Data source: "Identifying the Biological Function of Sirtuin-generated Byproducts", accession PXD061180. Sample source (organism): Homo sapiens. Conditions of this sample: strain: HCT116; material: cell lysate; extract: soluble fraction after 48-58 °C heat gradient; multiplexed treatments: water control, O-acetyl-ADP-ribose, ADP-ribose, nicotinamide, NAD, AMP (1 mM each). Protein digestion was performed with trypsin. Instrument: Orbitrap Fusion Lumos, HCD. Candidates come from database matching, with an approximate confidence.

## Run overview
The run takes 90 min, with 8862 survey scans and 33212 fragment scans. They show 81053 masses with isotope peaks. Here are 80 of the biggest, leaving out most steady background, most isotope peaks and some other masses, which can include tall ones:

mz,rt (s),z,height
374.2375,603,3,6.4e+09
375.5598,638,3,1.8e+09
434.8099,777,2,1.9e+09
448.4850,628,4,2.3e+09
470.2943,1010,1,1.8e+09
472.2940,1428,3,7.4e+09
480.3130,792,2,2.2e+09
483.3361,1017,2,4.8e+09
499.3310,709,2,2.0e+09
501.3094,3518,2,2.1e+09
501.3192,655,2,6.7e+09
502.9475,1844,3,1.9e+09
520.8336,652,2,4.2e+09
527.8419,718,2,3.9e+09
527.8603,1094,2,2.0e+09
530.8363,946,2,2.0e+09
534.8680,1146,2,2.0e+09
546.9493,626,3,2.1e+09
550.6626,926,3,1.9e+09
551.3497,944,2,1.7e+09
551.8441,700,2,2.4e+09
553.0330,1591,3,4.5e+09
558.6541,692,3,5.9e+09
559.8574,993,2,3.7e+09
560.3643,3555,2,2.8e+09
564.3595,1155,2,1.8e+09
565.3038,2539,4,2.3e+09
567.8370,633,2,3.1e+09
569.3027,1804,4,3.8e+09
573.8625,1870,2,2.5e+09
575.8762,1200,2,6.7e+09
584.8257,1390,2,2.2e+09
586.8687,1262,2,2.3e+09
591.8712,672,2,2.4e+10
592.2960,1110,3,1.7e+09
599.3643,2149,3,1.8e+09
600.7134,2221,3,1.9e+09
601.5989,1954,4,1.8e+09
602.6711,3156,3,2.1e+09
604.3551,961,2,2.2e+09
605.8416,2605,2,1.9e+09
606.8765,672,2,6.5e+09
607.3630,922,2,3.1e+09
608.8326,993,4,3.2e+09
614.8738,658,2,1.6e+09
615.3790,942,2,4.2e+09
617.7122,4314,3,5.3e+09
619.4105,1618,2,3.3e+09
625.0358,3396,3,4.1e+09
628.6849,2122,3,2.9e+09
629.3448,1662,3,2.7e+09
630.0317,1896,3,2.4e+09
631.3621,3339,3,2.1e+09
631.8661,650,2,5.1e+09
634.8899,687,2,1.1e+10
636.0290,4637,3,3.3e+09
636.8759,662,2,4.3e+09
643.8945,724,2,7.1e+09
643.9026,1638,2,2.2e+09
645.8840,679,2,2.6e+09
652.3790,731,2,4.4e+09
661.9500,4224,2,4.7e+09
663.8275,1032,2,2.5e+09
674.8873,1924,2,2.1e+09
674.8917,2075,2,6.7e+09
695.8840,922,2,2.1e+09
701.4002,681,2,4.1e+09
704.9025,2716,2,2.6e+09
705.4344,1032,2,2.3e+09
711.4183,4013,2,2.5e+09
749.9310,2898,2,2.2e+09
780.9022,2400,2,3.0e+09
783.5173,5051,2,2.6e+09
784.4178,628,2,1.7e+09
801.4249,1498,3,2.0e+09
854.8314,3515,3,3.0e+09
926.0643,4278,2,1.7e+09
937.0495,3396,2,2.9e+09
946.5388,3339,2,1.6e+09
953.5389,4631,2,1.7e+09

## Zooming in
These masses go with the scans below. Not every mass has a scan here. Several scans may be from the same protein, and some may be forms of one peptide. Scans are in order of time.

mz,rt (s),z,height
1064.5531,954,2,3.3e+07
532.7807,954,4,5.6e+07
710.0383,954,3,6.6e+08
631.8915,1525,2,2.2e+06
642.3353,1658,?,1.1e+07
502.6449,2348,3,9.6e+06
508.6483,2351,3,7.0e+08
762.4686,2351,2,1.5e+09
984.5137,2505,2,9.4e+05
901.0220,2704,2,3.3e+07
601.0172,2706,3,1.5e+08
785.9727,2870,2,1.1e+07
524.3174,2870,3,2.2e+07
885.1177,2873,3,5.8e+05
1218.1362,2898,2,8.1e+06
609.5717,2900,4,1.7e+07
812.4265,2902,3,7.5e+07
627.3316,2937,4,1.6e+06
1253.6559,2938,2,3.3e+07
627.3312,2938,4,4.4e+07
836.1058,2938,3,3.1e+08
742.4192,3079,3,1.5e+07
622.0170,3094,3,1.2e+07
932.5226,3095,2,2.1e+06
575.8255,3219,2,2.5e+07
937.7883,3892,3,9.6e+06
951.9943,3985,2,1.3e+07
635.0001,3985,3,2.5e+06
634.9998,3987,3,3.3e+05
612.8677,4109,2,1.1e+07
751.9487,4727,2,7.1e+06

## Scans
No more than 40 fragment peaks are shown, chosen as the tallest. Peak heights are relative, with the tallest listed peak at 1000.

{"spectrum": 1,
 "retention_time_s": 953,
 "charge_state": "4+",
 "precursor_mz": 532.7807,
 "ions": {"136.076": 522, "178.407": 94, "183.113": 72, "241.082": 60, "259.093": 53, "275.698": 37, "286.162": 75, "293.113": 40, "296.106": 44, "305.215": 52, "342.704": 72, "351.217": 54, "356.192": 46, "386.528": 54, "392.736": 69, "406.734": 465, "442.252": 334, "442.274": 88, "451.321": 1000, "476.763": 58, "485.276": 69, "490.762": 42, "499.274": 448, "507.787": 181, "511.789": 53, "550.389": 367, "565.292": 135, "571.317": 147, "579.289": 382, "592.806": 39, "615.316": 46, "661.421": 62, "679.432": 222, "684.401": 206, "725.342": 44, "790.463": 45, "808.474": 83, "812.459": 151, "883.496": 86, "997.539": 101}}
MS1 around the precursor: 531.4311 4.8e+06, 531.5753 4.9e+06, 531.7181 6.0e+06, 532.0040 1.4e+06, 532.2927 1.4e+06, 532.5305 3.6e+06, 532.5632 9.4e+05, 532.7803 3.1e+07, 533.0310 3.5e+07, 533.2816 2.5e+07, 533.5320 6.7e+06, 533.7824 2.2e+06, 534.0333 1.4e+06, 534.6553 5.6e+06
Identified fragments: 136.076 -> Imm-Y | 241.082 -> int(EE-H2O) | 259.093 -> int(EE) | 275.698 -> y2++ | 286.162 -> b2++ | 293.113 -> int(YE) | 305.215 -> tag ion | 342.704 -> b3++ | 406.734 -> b4++ | 442.252 -> b5++ | 442.274 -> b1 | 451.321 -> y1 | 490.762 -> b6-NH3++ | 499.274 -> b6++ | 550.389 -> y2 | 571.317 -> b2 | 579.289 -> b7++ | 661.421 -> y3-H2O | 679.432 -> y3 | 684.401 -> b3 | 725.342 -> b9++ | 790.463 -> y4-H2O | 808.474 -> y4 | 812.459 -> b4 | 883.496 -> b5 | 997.539 -> b6
Peptide call: [TMTpro]-HELQANC[Carbamidomethyl]YEEVK[TMTpro]
How sure: 99%
From: Cofilin-1 (CFL1, P23528)

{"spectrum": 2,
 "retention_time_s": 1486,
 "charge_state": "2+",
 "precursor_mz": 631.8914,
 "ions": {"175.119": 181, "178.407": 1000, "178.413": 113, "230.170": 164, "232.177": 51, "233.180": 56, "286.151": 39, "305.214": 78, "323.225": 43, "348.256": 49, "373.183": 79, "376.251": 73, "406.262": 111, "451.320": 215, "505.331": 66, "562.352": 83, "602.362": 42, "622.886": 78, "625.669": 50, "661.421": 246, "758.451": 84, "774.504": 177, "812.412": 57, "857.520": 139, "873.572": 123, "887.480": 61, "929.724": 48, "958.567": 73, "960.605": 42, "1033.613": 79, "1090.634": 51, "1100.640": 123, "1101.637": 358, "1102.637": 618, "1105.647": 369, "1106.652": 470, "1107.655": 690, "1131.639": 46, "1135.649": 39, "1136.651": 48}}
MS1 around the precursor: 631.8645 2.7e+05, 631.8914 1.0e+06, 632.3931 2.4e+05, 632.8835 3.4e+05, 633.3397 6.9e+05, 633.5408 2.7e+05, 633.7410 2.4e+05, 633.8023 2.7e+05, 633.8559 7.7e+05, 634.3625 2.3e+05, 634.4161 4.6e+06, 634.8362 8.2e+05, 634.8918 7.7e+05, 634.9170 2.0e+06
Identified fragments: 175.119 -> y1 | 286.151 -> y2-NH3 | 305.214 -> tag ion | 373.183 -> y3-NH3 | 406.262 -> b1 | 505.331 -> b2 | 562.352 -> b3 | 602.362 -> y5 | 622.886 -> p-H2O++ | 661.421 -> b4 | 758.451 -> y7 | 774.504 -> b5 | 857.520 -> y8 | 873.572 -> b6 | 960.605 -> b7
Peptide call: [TMTpro]-TVGVLVSQR
How sure: 99%
From: HAUS augmin-like complex subunit 5 (HAUS5, O94927)

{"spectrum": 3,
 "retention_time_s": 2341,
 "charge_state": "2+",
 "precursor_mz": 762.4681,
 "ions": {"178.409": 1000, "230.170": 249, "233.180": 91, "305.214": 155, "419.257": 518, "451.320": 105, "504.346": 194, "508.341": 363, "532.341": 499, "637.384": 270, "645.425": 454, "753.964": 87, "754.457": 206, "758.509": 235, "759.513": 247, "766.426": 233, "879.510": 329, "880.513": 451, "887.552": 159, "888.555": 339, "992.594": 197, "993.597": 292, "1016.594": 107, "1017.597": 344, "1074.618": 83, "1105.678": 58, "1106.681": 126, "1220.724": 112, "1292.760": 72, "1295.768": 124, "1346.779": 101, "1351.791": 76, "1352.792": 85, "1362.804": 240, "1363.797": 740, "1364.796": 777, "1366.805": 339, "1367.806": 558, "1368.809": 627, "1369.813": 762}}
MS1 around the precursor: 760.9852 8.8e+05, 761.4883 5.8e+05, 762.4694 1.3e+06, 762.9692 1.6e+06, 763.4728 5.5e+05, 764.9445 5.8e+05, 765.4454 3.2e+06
Identified fragments: 305.214 -> tag ion | 419.257 -> b1 | 451.320 -> y1 | 504.346 -> a2 | 508.341 -> y2 | 532.341 -> b2 | 637.384 -> y3 | 645.425 -> b3 | 758.509 -> b4 | 766.426 -> y4 | 879.510 -> y5 | 887.552 -> b5 | 992.594 -> y6 | 1016.594 -> b6 | 1105.678 -> y7
Peptide call: [TMTpro]-NIILEEGK[TMTpro]
How sure: 99%
From: Cofilin-1 (CFL1, P23528)

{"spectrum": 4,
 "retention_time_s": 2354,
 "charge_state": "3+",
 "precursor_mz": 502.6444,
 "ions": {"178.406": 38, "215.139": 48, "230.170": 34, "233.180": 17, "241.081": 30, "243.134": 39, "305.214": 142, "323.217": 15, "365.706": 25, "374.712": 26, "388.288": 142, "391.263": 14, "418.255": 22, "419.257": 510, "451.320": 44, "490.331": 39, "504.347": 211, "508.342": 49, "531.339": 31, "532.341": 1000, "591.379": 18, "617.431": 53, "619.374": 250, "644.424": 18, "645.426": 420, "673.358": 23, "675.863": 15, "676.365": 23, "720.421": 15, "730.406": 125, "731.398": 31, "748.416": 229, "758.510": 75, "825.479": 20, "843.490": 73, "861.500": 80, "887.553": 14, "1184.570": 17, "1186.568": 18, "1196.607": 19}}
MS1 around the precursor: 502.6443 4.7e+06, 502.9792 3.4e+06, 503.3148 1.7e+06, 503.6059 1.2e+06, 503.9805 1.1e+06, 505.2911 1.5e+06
Compared with scan 3, this peptide measures about 18.01 Da lighter. Shared peaks include that scan's b1, b2, b3, b4, b5, y1 and y2. Moved by the same mass: scan 3's y3 to 619.374, y4 to 748.416, y5 to 861.500.
Identified fragments: 215.139 -> int(LE-CO) | 241.081 -> int(EE[Dehydrated]) | 243.134 -> int(LE) | 305.214 -> tag ion | 365.706 -> y4-H2O++ | 374.712 -> y4++ | 391.263 -> a1 | 419.257 -> b1 | 451.320 -> y1 | 490.331 -> y2-H2O | 504.347 -> a2 | 508.342 -> y2 | 532.341 -> b2 | 617.431 -> a3 | 619.374 -> y3 | 645.426 -> b3 | 730.406 -> y4-H2O | 748.416 -> y4 | 758.510 -> b4 | 843.490 -> y5-H2O | 861.500 -> y5 | 887.553 -> b5
Peptide call: [TMTpro]-NIILEE[Dehydrated]GK[TMTpro]
How sure: 90%
From: Cofilin-1 (CFL1, P23528)

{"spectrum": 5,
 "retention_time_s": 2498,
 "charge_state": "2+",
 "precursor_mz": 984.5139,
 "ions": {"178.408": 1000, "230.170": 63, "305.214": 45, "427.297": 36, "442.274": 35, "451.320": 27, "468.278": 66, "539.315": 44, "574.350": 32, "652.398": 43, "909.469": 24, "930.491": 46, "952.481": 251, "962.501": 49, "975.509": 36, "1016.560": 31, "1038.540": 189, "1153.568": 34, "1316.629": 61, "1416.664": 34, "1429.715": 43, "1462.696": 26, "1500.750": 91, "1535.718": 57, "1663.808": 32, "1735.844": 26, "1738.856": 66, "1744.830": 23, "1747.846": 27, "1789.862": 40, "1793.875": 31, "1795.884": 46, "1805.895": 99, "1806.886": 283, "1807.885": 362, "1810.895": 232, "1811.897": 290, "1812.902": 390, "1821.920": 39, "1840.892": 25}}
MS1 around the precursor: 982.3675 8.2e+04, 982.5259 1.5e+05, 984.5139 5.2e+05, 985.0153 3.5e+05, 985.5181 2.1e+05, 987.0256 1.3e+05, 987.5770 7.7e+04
Identified fragments: 305.214 -> tag ion | 451.320 -> y1 | 468.278 -> b1 | 539.315 -> b2 | 652.398 -> b3 | 952.481 -> b5 | 975.509 -> p-H2O++ | 1016.560 -> y6 | 1153.568 -> y7 | 1316.629 -> y8 | 1416.664 -> b9 | 1429.715 -> y9 | 1500.750 -> y10
Peptide call: [TMTpro]-YALYDATYETK[TMTpro] with a sodium ion in place of a proton (+21.982 Da) (unlocalised)
How sure: 90%
From: Cofilin-1 (CFL1, P23528) (or a close relative)

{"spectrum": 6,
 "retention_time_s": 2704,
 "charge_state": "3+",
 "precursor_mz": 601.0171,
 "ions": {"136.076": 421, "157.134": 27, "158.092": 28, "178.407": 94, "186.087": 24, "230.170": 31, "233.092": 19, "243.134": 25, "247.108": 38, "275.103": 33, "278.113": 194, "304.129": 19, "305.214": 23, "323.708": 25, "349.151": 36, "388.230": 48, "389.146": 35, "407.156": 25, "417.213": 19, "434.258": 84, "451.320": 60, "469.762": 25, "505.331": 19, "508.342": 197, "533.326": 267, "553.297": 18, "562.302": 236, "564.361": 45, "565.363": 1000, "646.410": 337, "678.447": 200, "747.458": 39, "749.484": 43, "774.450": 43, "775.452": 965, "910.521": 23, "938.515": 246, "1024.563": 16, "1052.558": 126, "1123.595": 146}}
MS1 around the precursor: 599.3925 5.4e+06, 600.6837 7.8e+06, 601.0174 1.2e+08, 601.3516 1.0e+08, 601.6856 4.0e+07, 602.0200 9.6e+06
Identified fragments: 136.076 -> Imm-Y | 158.092 -> int(NA-CO) | 186.087 -> int(NA) | 243.134 -> int(LE) | 278.113 -> int(YN) | 305.214 -> tag ion | 349.151 -> int(YNA) | 389.146 -> int(EYN-H2O) | 407.156 -> int(EYN) | 434.258 -> b1 | 451.320 -> y1 | 505.331 -> a2 | 508.342 -> y2 | 533.326 -> b2 | 565.363 -> y3 | 646.410 -> b3 | 678.447 -> y4 | 747.458 -> a4 | 749.484 -> y5 | 775.452 -> b4 | 910.521 -> a5 | 938.515 -> b5 | 1024.563 -> a6 | 1052.558 -> b6 | 1123.595 -> b7
Peptide call: [TMTpro]-EVLEYNAIGGK[TMTpro]
How sure: 99%
From: Farnesyl pyrophosphate synthase (FDPS, P14324)

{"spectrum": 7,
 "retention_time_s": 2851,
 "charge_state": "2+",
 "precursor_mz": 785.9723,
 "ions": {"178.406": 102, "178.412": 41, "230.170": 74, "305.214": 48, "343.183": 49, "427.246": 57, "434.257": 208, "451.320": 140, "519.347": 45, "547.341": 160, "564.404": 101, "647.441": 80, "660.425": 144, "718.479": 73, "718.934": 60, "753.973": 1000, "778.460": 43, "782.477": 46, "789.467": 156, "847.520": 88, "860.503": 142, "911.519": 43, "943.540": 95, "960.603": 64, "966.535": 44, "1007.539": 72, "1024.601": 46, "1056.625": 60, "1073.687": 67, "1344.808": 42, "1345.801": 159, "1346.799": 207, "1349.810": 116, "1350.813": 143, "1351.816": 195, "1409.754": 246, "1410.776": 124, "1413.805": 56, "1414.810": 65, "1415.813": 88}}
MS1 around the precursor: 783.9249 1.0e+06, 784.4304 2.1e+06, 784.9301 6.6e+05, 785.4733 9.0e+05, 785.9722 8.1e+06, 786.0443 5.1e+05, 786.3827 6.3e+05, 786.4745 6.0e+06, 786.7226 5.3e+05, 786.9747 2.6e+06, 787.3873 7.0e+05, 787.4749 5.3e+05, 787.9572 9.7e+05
Identified fragments: 305.214 -> tag ion | 434.257 -> b1 | 451.320 -> y1 | 519.347 -> a2 | 547.341 -> b2 | 564.404 -> y2 | 647.441 -> y3-CH4SO | 660.425 -> b3 | 718.479 -> y4-CH4SO | 753.973 -> p-CH4SO++ | 782.477 -> y4 | 789.467 -> b4 | 847.520 -> y5-CH4SO | 860.503 -> b5 | 911.519 -> y5 | 943.540 -> b6-CH4SO | 960.603 -> y6-CH4SO | 1007.539 -> b6 | 1024.601 -> y6 | 1056.625 -> b7-CH4SO | 1073.687 -> y7-CH4SO
Peptide call: [TMTpro]-EIIEAM[Oxidation]LK[TMTpro]
How sure: 99%
From: Lysosome membrane protein 2 (SCARB2, Q14108)

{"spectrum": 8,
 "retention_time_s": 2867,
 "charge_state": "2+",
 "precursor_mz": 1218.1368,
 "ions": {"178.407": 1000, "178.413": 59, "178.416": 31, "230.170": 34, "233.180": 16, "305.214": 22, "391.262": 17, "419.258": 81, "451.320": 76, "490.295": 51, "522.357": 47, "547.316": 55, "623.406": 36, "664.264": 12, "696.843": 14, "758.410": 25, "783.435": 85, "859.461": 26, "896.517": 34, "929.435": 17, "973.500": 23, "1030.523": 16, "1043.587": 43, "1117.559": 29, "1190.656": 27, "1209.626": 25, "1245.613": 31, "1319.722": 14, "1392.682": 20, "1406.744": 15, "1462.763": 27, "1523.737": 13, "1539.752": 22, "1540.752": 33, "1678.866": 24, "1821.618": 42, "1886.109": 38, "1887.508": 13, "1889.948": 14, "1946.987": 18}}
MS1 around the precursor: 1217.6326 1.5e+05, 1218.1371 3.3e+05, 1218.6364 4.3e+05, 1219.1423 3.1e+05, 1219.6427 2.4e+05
Identified fragments: 305.214 -> tag ion | 391.262 -> a1 | 419.258 -> b1 | 451.320 -> y1 | 490.295 -> b2 | 522.357 -> y2 | 547.316 -> b3 | 623.406 -> y3 | 758.410 -> b5 | 783.435 -> y4 | 859.461 -> b6 | 896.517 -> y5 | 973.500 -> b7 | 1030.523 -> b8 | 1043.587 -> y6 | 1117.559 -> b9 | 1190.656 -> y7 | 1209.626 -> p-NH3++ | 1245.613 -> b10 | 1392.682 -> b11 | 1462.763 -> y10 | 1539.752 -> b12 | 1540.752 -> b12 isotope
Peptide call: [TMTpro]-NAGPNTNGSQFFIC[Carbamidomethyl]TAK[TMTpro]
How sure: 99%
From: Peptidyl-prolyl cis-trans isomerase A (PPIA, P62937) (or a close relative)

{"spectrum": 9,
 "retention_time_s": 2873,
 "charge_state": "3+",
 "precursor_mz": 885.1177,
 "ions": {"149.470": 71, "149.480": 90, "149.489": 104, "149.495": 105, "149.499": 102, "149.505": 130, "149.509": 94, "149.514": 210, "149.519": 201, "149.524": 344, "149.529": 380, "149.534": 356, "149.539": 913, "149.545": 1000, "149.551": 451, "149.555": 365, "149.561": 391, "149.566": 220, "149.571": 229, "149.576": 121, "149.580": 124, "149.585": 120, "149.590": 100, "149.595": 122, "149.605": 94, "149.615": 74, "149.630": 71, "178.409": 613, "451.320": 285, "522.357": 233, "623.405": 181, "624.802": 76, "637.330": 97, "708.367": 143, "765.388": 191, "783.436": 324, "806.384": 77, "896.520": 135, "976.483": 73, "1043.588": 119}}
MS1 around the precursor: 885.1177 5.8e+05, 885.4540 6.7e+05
Against scan 8, the neutral mass is about 218.07 Da heavier. Recurring here: scan 8's y1, y2, y3, y4, y5 and y6. Shifted by that mass: that scan's b1 to 637.330 (b3 here), b2 to 708.367 (b4 here), b3 to 765.388 (b5 here), b5 to 976.483 (b7 here).
Identified fragments: 451.320 -> y1 | 522.357 -> y2 | 623.405 -> y3 | 637.330 -> b3 | 708.367 -> b4 | 765.388 -> b5 | 783.436 -> y4 | 896.520 -> y5 | 976.483 -> b7 | 1043.588 -> y6
Peptide call: [TMTpro]-M[Oxidation]ANAGPNTNGSQFFIC[Carbamidomethyl]TAK[TMTpro]
How sure: 99%
From: Peptidyl-prolyl cis-trans isomerase A (PPIA, P62937) (or a close relative)

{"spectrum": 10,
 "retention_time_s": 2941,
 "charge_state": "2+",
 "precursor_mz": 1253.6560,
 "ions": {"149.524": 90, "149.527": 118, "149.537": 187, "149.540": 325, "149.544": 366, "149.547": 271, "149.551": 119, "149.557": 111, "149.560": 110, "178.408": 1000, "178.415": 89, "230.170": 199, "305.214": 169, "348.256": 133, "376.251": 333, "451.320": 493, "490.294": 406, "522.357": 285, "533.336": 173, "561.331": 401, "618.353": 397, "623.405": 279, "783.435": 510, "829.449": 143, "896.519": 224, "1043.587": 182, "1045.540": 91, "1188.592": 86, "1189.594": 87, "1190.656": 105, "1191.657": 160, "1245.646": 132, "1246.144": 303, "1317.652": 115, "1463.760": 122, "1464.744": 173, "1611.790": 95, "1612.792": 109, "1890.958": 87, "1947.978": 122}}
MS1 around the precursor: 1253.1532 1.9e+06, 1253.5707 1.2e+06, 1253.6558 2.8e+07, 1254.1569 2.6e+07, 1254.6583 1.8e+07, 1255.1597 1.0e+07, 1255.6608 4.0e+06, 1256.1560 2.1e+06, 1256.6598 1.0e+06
Compared with scan 8, this peptide measures about 71.04 Da heavier. Recurring here: that scan's y1, y2, y3, y4, y5, y6 and y7. Shifted by that mass: scan 8's b1 to 490.294 (b2 here), b2 to 561.331 (b3 here), b3 to 618.353 (b4 here), b5 to 829.449 (b6 here), b9 to 1188.592 (b10 here).
Identified fragments: 305.214 -> tag ion | 348.256 -> a1 | 376.251 -> b1 | 451.320 -> y1 | 490.294 -> b2 | 522.357 -> y2 | 533.336 -> a3 | 561.331 -> b3 | 618.353 -> b4 | 623.405 -> y3 | 783.435 -> y4 | 829.449 -> b6 | 896.519 -> y5 | 1043.587 -> y6 | 1188.592 -> b10 | 1189.594 -> b10 isotope | 1190.656 -> y7
Peptide call: [TMTpro]-ANAGPNTNGSQFFIC[Carbamidomethyl]TAK[TMTpro]
How sure: 99%
From: Peptidyl-prolyl cis-trans isomerase A (PPIA, P62937) (or a close relative)

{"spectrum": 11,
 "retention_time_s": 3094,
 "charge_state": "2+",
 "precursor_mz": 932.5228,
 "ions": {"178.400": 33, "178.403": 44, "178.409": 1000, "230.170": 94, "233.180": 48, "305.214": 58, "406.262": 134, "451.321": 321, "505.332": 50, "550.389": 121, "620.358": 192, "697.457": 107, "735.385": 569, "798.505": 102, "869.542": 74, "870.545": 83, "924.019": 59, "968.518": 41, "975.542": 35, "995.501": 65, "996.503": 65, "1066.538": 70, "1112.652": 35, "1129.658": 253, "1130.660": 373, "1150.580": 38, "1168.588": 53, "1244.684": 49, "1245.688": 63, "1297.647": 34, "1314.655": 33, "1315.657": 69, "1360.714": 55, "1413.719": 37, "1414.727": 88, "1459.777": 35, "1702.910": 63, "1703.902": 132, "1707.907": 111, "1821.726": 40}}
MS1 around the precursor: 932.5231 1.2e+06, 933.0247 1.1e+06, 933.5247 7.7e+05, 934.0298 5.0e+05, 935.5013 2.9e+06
Identified fragments: 305.214 -> tag ion | 406.262 -> b1 | 451.321 -> y1 | 505.332 -> b2 | 550.389 -> y2 | 620.358 -> b3 | 697.457 -> y3 | 735.385 -> b4 | 798.505 -> y4 | 869.542 -> y5 | 995.501 -> b6 | 996.503 -> b6 isotope | 1066.538 -> b7 | 1129.658 -> y7 | 1244.684 -> y8 | 1245.688 -> y8 isotope | 1314.655 -> b9 | 1413.719 -> b10
Peptide call: [TMTpro]-TVDDPYATFVK[TMTpro]
How sure: 99%
From: Cofilin-1 (CFL1, P23528)

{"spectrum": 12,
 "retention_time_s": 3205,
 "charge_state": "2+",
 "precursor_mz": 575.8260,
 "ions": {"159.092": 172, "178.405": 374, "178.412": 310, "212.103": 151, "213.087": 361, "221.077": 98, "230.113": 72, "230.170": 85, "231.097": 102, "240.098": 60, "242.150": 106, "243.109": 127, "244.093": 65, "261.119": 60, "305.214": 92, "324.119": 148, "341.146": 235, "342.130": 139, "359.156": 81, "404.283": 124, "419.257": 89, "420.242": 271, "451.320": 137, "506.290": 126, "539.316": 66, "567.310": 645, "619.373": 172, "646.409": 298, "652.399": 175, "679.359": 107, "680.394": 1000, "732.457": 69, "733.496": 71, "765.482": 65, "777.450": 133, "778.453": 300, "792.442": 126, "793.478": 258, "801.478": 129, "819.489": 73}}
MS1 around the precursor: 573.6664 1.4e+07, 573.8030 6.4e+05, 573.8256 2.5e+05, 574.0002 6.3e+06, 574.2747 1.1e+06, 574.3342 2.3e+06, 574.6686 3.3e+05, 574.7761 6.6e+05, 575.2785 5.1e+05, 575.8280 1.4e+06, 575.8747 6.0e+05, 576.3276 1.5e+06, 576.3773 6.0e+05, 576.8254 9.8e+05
Identified fragments: -
Peptide call: not identified

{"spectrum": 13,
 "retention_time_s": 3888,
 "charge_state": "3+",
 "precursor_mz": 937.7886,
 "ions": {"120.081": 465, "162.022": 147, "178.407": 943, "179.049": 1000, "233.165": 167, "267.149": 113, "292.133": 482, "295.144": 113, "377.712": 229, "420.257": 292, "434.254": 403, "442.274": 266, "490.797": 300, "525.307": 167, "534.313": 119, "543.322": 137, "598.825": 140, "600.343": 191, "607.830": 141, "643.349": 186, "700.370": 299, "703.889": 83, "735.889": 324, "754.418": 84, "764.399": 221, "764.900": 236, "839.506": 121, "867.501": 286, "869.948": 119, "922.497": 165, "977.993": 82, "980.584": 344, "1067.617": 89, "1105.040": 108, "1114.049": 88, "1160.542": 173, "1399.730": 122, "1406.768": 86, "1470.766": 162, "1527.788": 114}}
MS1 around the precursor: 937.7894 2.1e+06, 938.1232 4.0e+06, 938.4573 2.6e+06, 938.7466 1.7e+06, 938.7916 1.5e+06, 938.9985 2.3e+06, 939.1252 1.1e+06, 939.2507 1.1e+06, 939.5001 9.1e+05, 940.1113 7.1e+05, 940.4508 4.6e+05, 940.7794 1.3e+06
Identified fragments: 120.081 -> Imm-F | 179.049 -> y1 | 267.149 -> int(FF-CO) | 292.133 -> y2 | 295.144 -> int(FF) | 377.712 -> b5++ | 434.254 -> b6++ | 442.274 -> b1 | 490.797 -> b7++ | 525.307 -> b2-H2O | 534.313 -> b8++ | 543.322 -> b2 | 598.825 -> b9-H2O++ | 600.343 -> b3 | 607.830 -> b9++ | 643.349 -> b10++ | 700.370 -> b11++ | 735.889 -> b12++ | 754.418 -> b5 | 764.399 -> b13++ | 764.900 -> b13++ isotope | 839.506 -> a6 | 867.501 -> b6 | 869.948 -> b15++ | 980.584 -> b7 | 1067.617 -> b8 | 1105.040 -> b20-NH3++ | 1399.730 -> b11 | 1406.768 -> b12-CH4SO | 1470.766 -> b12 | 1527.788 -> b13
Peptide call: [TMTpro]-HTGPGILSM[Oxidation]ANAGPNTNGSQFFIC[Carbamidomethyl]
How sure: 99%
From: Peptidyl-prolyl cis-trans isomerase A (PPIA, P62937)

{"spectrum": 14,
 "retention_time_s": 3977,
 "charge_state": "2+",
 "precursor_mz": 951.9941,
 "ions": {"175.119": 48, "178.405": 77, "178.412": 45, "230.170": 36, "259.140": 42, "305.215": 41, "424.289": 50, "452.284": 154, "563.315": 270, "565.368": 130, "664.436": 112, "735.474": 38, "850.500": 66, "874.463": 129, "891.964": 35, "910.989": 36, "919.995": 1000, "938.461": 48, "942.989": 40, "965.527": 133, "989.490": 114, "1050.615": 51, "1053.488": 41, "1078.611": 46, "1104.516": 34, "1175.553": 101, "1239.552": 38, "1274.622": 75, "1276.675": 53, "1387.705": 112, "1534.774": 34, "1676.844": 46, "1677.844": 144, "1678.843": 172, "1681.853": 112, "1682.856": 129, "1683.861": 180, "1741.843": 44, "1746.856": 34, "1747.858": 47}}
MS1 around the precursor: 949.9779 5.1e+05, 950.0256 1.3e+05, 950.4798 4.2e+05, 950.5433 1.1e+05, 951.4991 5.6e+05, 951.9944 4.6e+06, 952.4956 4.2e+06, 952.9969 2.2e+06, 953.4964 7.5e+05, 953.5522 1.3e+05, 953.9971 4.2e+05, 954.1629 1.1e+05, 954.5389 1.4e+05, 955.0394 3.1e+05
Identified fragments: 175.119 -> y1 | 259.140 -> y2-NH3 | 305.215 -> tag ion | 424.289 -> a1 | 452.284 -> b1 | 563.315 -> y5 | 565.368 -> b2 | 664.436 -> b3 | 735.474 -> b4 | 850.500 -> b5 | 874.463 -> y8-CH4SO | 919.995 -> p-CH4SO++ | 938.461 -> y8 | 942.989 -> p-H2O++ | 965.527 -> b6 | 989.490 -> y9-CH4SO | 1050.615 -> a7 | 1053.488 -> y9 | 1078.611 -> b7 | 1104.516 -> y10-CH4SO | 1175.553 -> y11-CH4SO | 1239.552 -> y11 | 1274.622 -> y12-CH4SO | 1276.675 -> b9-CH4SO | 1387.705 -> y13-CH4SO
Peptide call: [TMTpro]-FLVADDIM[Oxidation]DSSLTR
How sure: 99%
From: Farnesyl pyrophosphate synthase (FDPS, P14324)

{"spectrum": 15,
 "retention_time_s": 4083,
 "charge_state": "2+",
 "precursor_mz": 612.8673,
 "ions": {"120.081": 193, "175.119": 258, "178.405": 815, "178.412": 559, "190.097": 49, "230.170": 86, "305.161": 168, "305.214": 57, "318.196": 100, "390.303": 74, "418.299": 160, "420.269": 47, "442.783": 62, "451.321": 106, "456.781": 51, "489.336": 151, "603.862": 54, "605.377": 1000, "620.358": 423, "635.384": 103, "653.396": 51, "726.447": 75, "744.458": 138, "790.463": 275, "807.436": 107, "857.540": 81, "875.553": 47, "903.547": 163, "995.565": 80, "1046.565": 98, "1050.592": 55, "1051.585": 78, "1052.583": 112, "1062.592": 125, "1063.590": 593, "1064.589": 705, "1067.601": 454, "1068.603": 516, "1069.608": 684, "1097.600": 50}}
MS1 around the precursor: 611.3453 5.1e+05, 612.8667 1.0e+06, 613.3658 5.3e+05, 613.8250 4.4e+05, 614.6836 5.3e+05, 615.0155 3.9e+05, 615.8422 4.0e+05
Identified fragments: 120.081 -> Imm-F | 175.119 -> y1 | 305.161 -> y2-NH3 | 305.214 -> tag ion | 390.303 -> a1 | 418.299 -> b1 | 603.862 -> p-H2O++ | 605.377 -> y5 | 620.358 -> b3 | 790.463 -> b5 | 807.436 -> y7 | 875.553 -> a6 | 903.547 -> b6
Peptide call: [TMTpro]-ISDLGLFR
How sure: 98%
From: Tyrosine-protein kinase transmembrane receptor ROR2 (ROR2, Q01974)

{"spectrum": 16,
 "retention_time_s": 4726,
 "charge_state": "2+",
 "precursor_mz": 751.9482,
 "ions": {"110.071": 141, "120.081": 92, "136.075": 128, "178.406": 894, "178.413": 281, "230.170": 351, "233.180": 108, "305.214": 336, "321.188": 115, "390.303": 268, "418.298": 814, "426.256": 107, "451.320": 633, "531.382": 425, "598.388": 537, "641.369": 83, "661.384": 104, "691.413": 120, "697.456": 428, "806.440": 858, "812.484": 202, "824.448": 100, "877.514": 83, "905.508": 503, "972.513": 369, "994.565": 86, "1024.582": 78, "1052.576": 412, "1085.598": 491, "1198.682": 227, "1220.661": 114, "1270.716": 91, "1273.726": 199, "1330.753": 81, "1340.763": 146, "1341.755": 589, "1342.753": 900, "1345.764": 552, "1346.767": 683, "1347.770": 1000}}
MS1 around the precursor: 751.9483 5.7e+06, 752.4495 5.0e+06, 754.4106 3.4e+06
Identified fragments: 120.081 -> Imm-F | 305.214 -> tag ion | 390.303 -> a1 | 418.298 -> b1 | 451.320 -> y1 | 531.382 -> b2 | 598.388 -> y2 | 691.413 -> b3 | 697.456 -> y3 | 806.440 -> b4 | 812.484 -> y4 | 877.514 -> a5 | 905.508 -> b5 | 972.513 -> y5 | 1024.582 -> a6 | 1052.576 -> b6 | 1085.598 -> y6
Peptide call: [TMTpro]-LLC[Carbamidomethyl]DVFK[TMTpro]
How sure: 99%
From: Long-chain fatty acid transport protein 6 (SLC27A6, Q9Y2P4)

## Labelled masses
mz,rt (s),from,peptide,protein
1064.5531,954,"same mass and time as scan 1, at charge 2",[TMTpro]-HELQANC[Carbamidomethyl]YEEVK[TMTpro],CFL1
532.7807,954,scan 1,[TMTpro]-HELQANC[Carbamidomethyl]YEEVK[TMTpro],CFL1
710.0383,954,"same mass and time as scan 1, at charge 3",[TMTpro]-HELQANC[Carbamidomethyl]YEEVK[TMTpro],CFL1
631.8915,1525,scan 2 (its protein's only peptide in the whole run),[TMTpro]-TVGVLVSQR,HAUS5 (rests on one peptide)
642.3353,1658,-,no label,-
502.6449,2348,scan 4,[TMTpro]-NIILEE[Dehydrated]GK[TMTpro],CFL1
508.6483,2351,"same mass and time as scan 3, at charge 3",[TMTpro]-NIILEEGK[TMTpro],CFL1
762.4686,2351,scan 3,[TMTpro]-NIILEEGK[TMTpro],CFL1
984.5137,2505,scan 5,[TMTpro]-YALYDATYETK[TMTpro] with a sodium ion in place of a proton (+21.982 Da); the site is not settled,CFL1 (or a close relative)
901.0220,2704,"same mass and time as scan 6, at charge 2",[TMTpro]-EVLEYNAIGGK[TMTpro],FDPS
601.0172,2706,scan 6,[TMTpro]-EVLEYNAIGGK[TMTpro],FDPS
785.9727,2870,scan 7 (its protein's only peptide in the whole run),[TMTpro]-EIIEAM[Oxidation]LK[TMTpro],SCARB2 (rests on one peptide)
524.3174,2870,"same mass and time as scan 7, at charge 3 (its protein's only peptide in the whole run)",[TMTpro]-EIIEAM[Oxidation]LK[TMTpro],SCARB2 (rests on one peptide)
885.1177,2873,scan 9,[TMTpro]-M[Oxidation]ANAGPNTNGSQFFIC[Carbamidomethyl]TAK[TMTpro],PPIA (or a close relative)
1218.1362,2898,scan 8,[TMTpro]-NAGPNTNGSQFFIC[Carbamidomethyl]TAK[TMTpro],PPIA (or a close relative)
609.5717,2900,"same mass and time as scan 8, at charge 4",[TMTpro]-NAGPNTNGSQFFIC[Carbamidomethyl]TAK[TMTpro],PPIA (or a close relative)
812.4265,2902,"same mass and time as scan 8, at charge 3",[TMTpro]-NAGPNTNGSQFFIC[Carbamidomethyl]TAK[TMTpro],PPIA (or a close relative)
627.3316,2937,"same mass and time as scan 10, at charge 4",[TMTpro]-ANAGPNTNGSQFFIC[Carbamidomethyl]TAK[TMTpro],PPIA (or a close relative)
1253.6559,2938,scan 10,[TMTpro]-ANAGPNTNGSQFFIC[Carbamidomethyl]TAK[TMTpro],PPIA (or a close relative)
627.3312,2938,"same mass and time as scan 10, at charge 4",[TMTpro]-ANAGPNTNGSQFFIC[Carbamidomethyl]TAK[TMTpro],PPIA (or a close relative)
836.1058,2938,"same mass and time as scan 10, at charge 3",[TMTpro]-ANAGPNTNGSQFFIC[Carbamidomethyl]TAK[TMTpro],PPIA (or a close relative)
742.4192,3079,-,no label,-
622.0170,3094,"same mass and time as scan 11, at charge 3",[TMTpro]-TVDDPYATFVK[TMTpro],CFL1
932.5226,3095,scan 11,[TMTpro]-TVDDPYATFVK[TMTpro],CFL1
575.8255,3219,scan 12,no label,-
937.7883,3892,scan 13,[TMTpro]-HTGPGILSM[Oxidation]ANAGPNTNGSQFFIC[Carbamidomethyl],PPIA
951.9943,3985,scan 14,[TMTpro]-FLVADDIM[Oxidation]DSSLTR,FDPS
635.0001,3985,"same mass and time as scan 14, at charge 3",[TMTpro]-FLVADDIM[Oxidation]DSSLTR,FDPS
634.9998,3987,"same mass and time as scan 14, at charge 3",[TMTpro]-FLVADDIM[Oxidation]DSSLTR,FDPS
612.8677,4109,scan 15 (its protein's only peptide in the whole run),[TMTpro]-ISDLGLFR,ROR2 (rests on one peptide)
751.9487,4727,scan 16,[TMTpro]-LLC[Carbamidomethyl]DVFK[TMTpro],SLC27A6

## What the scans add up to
- Scans 1, 3, 4, 5 and 11: 4 peptides of Cofilin-1 (CFL1, P23528). These scans cover residues 46-53, 63-73, 82-92 and 133-144 of its 166 residues. 1 of the peptides could also come from a close relative.
- Scans 6 and 14: 2 peptides of Farnesyl pyrophosphate synthase (FDPS, P14324). These scans cover residues 113-123 and 165-178 of its 419 residues.
- Scans 8, 9, 10 and 13: 4 peptides of Peptidyl-prolyl cis-trans isomerase A (PPIA, P62937). These scans cover residues 92-118 of its 165 residues. 3 of the peptides could also come from a close relative.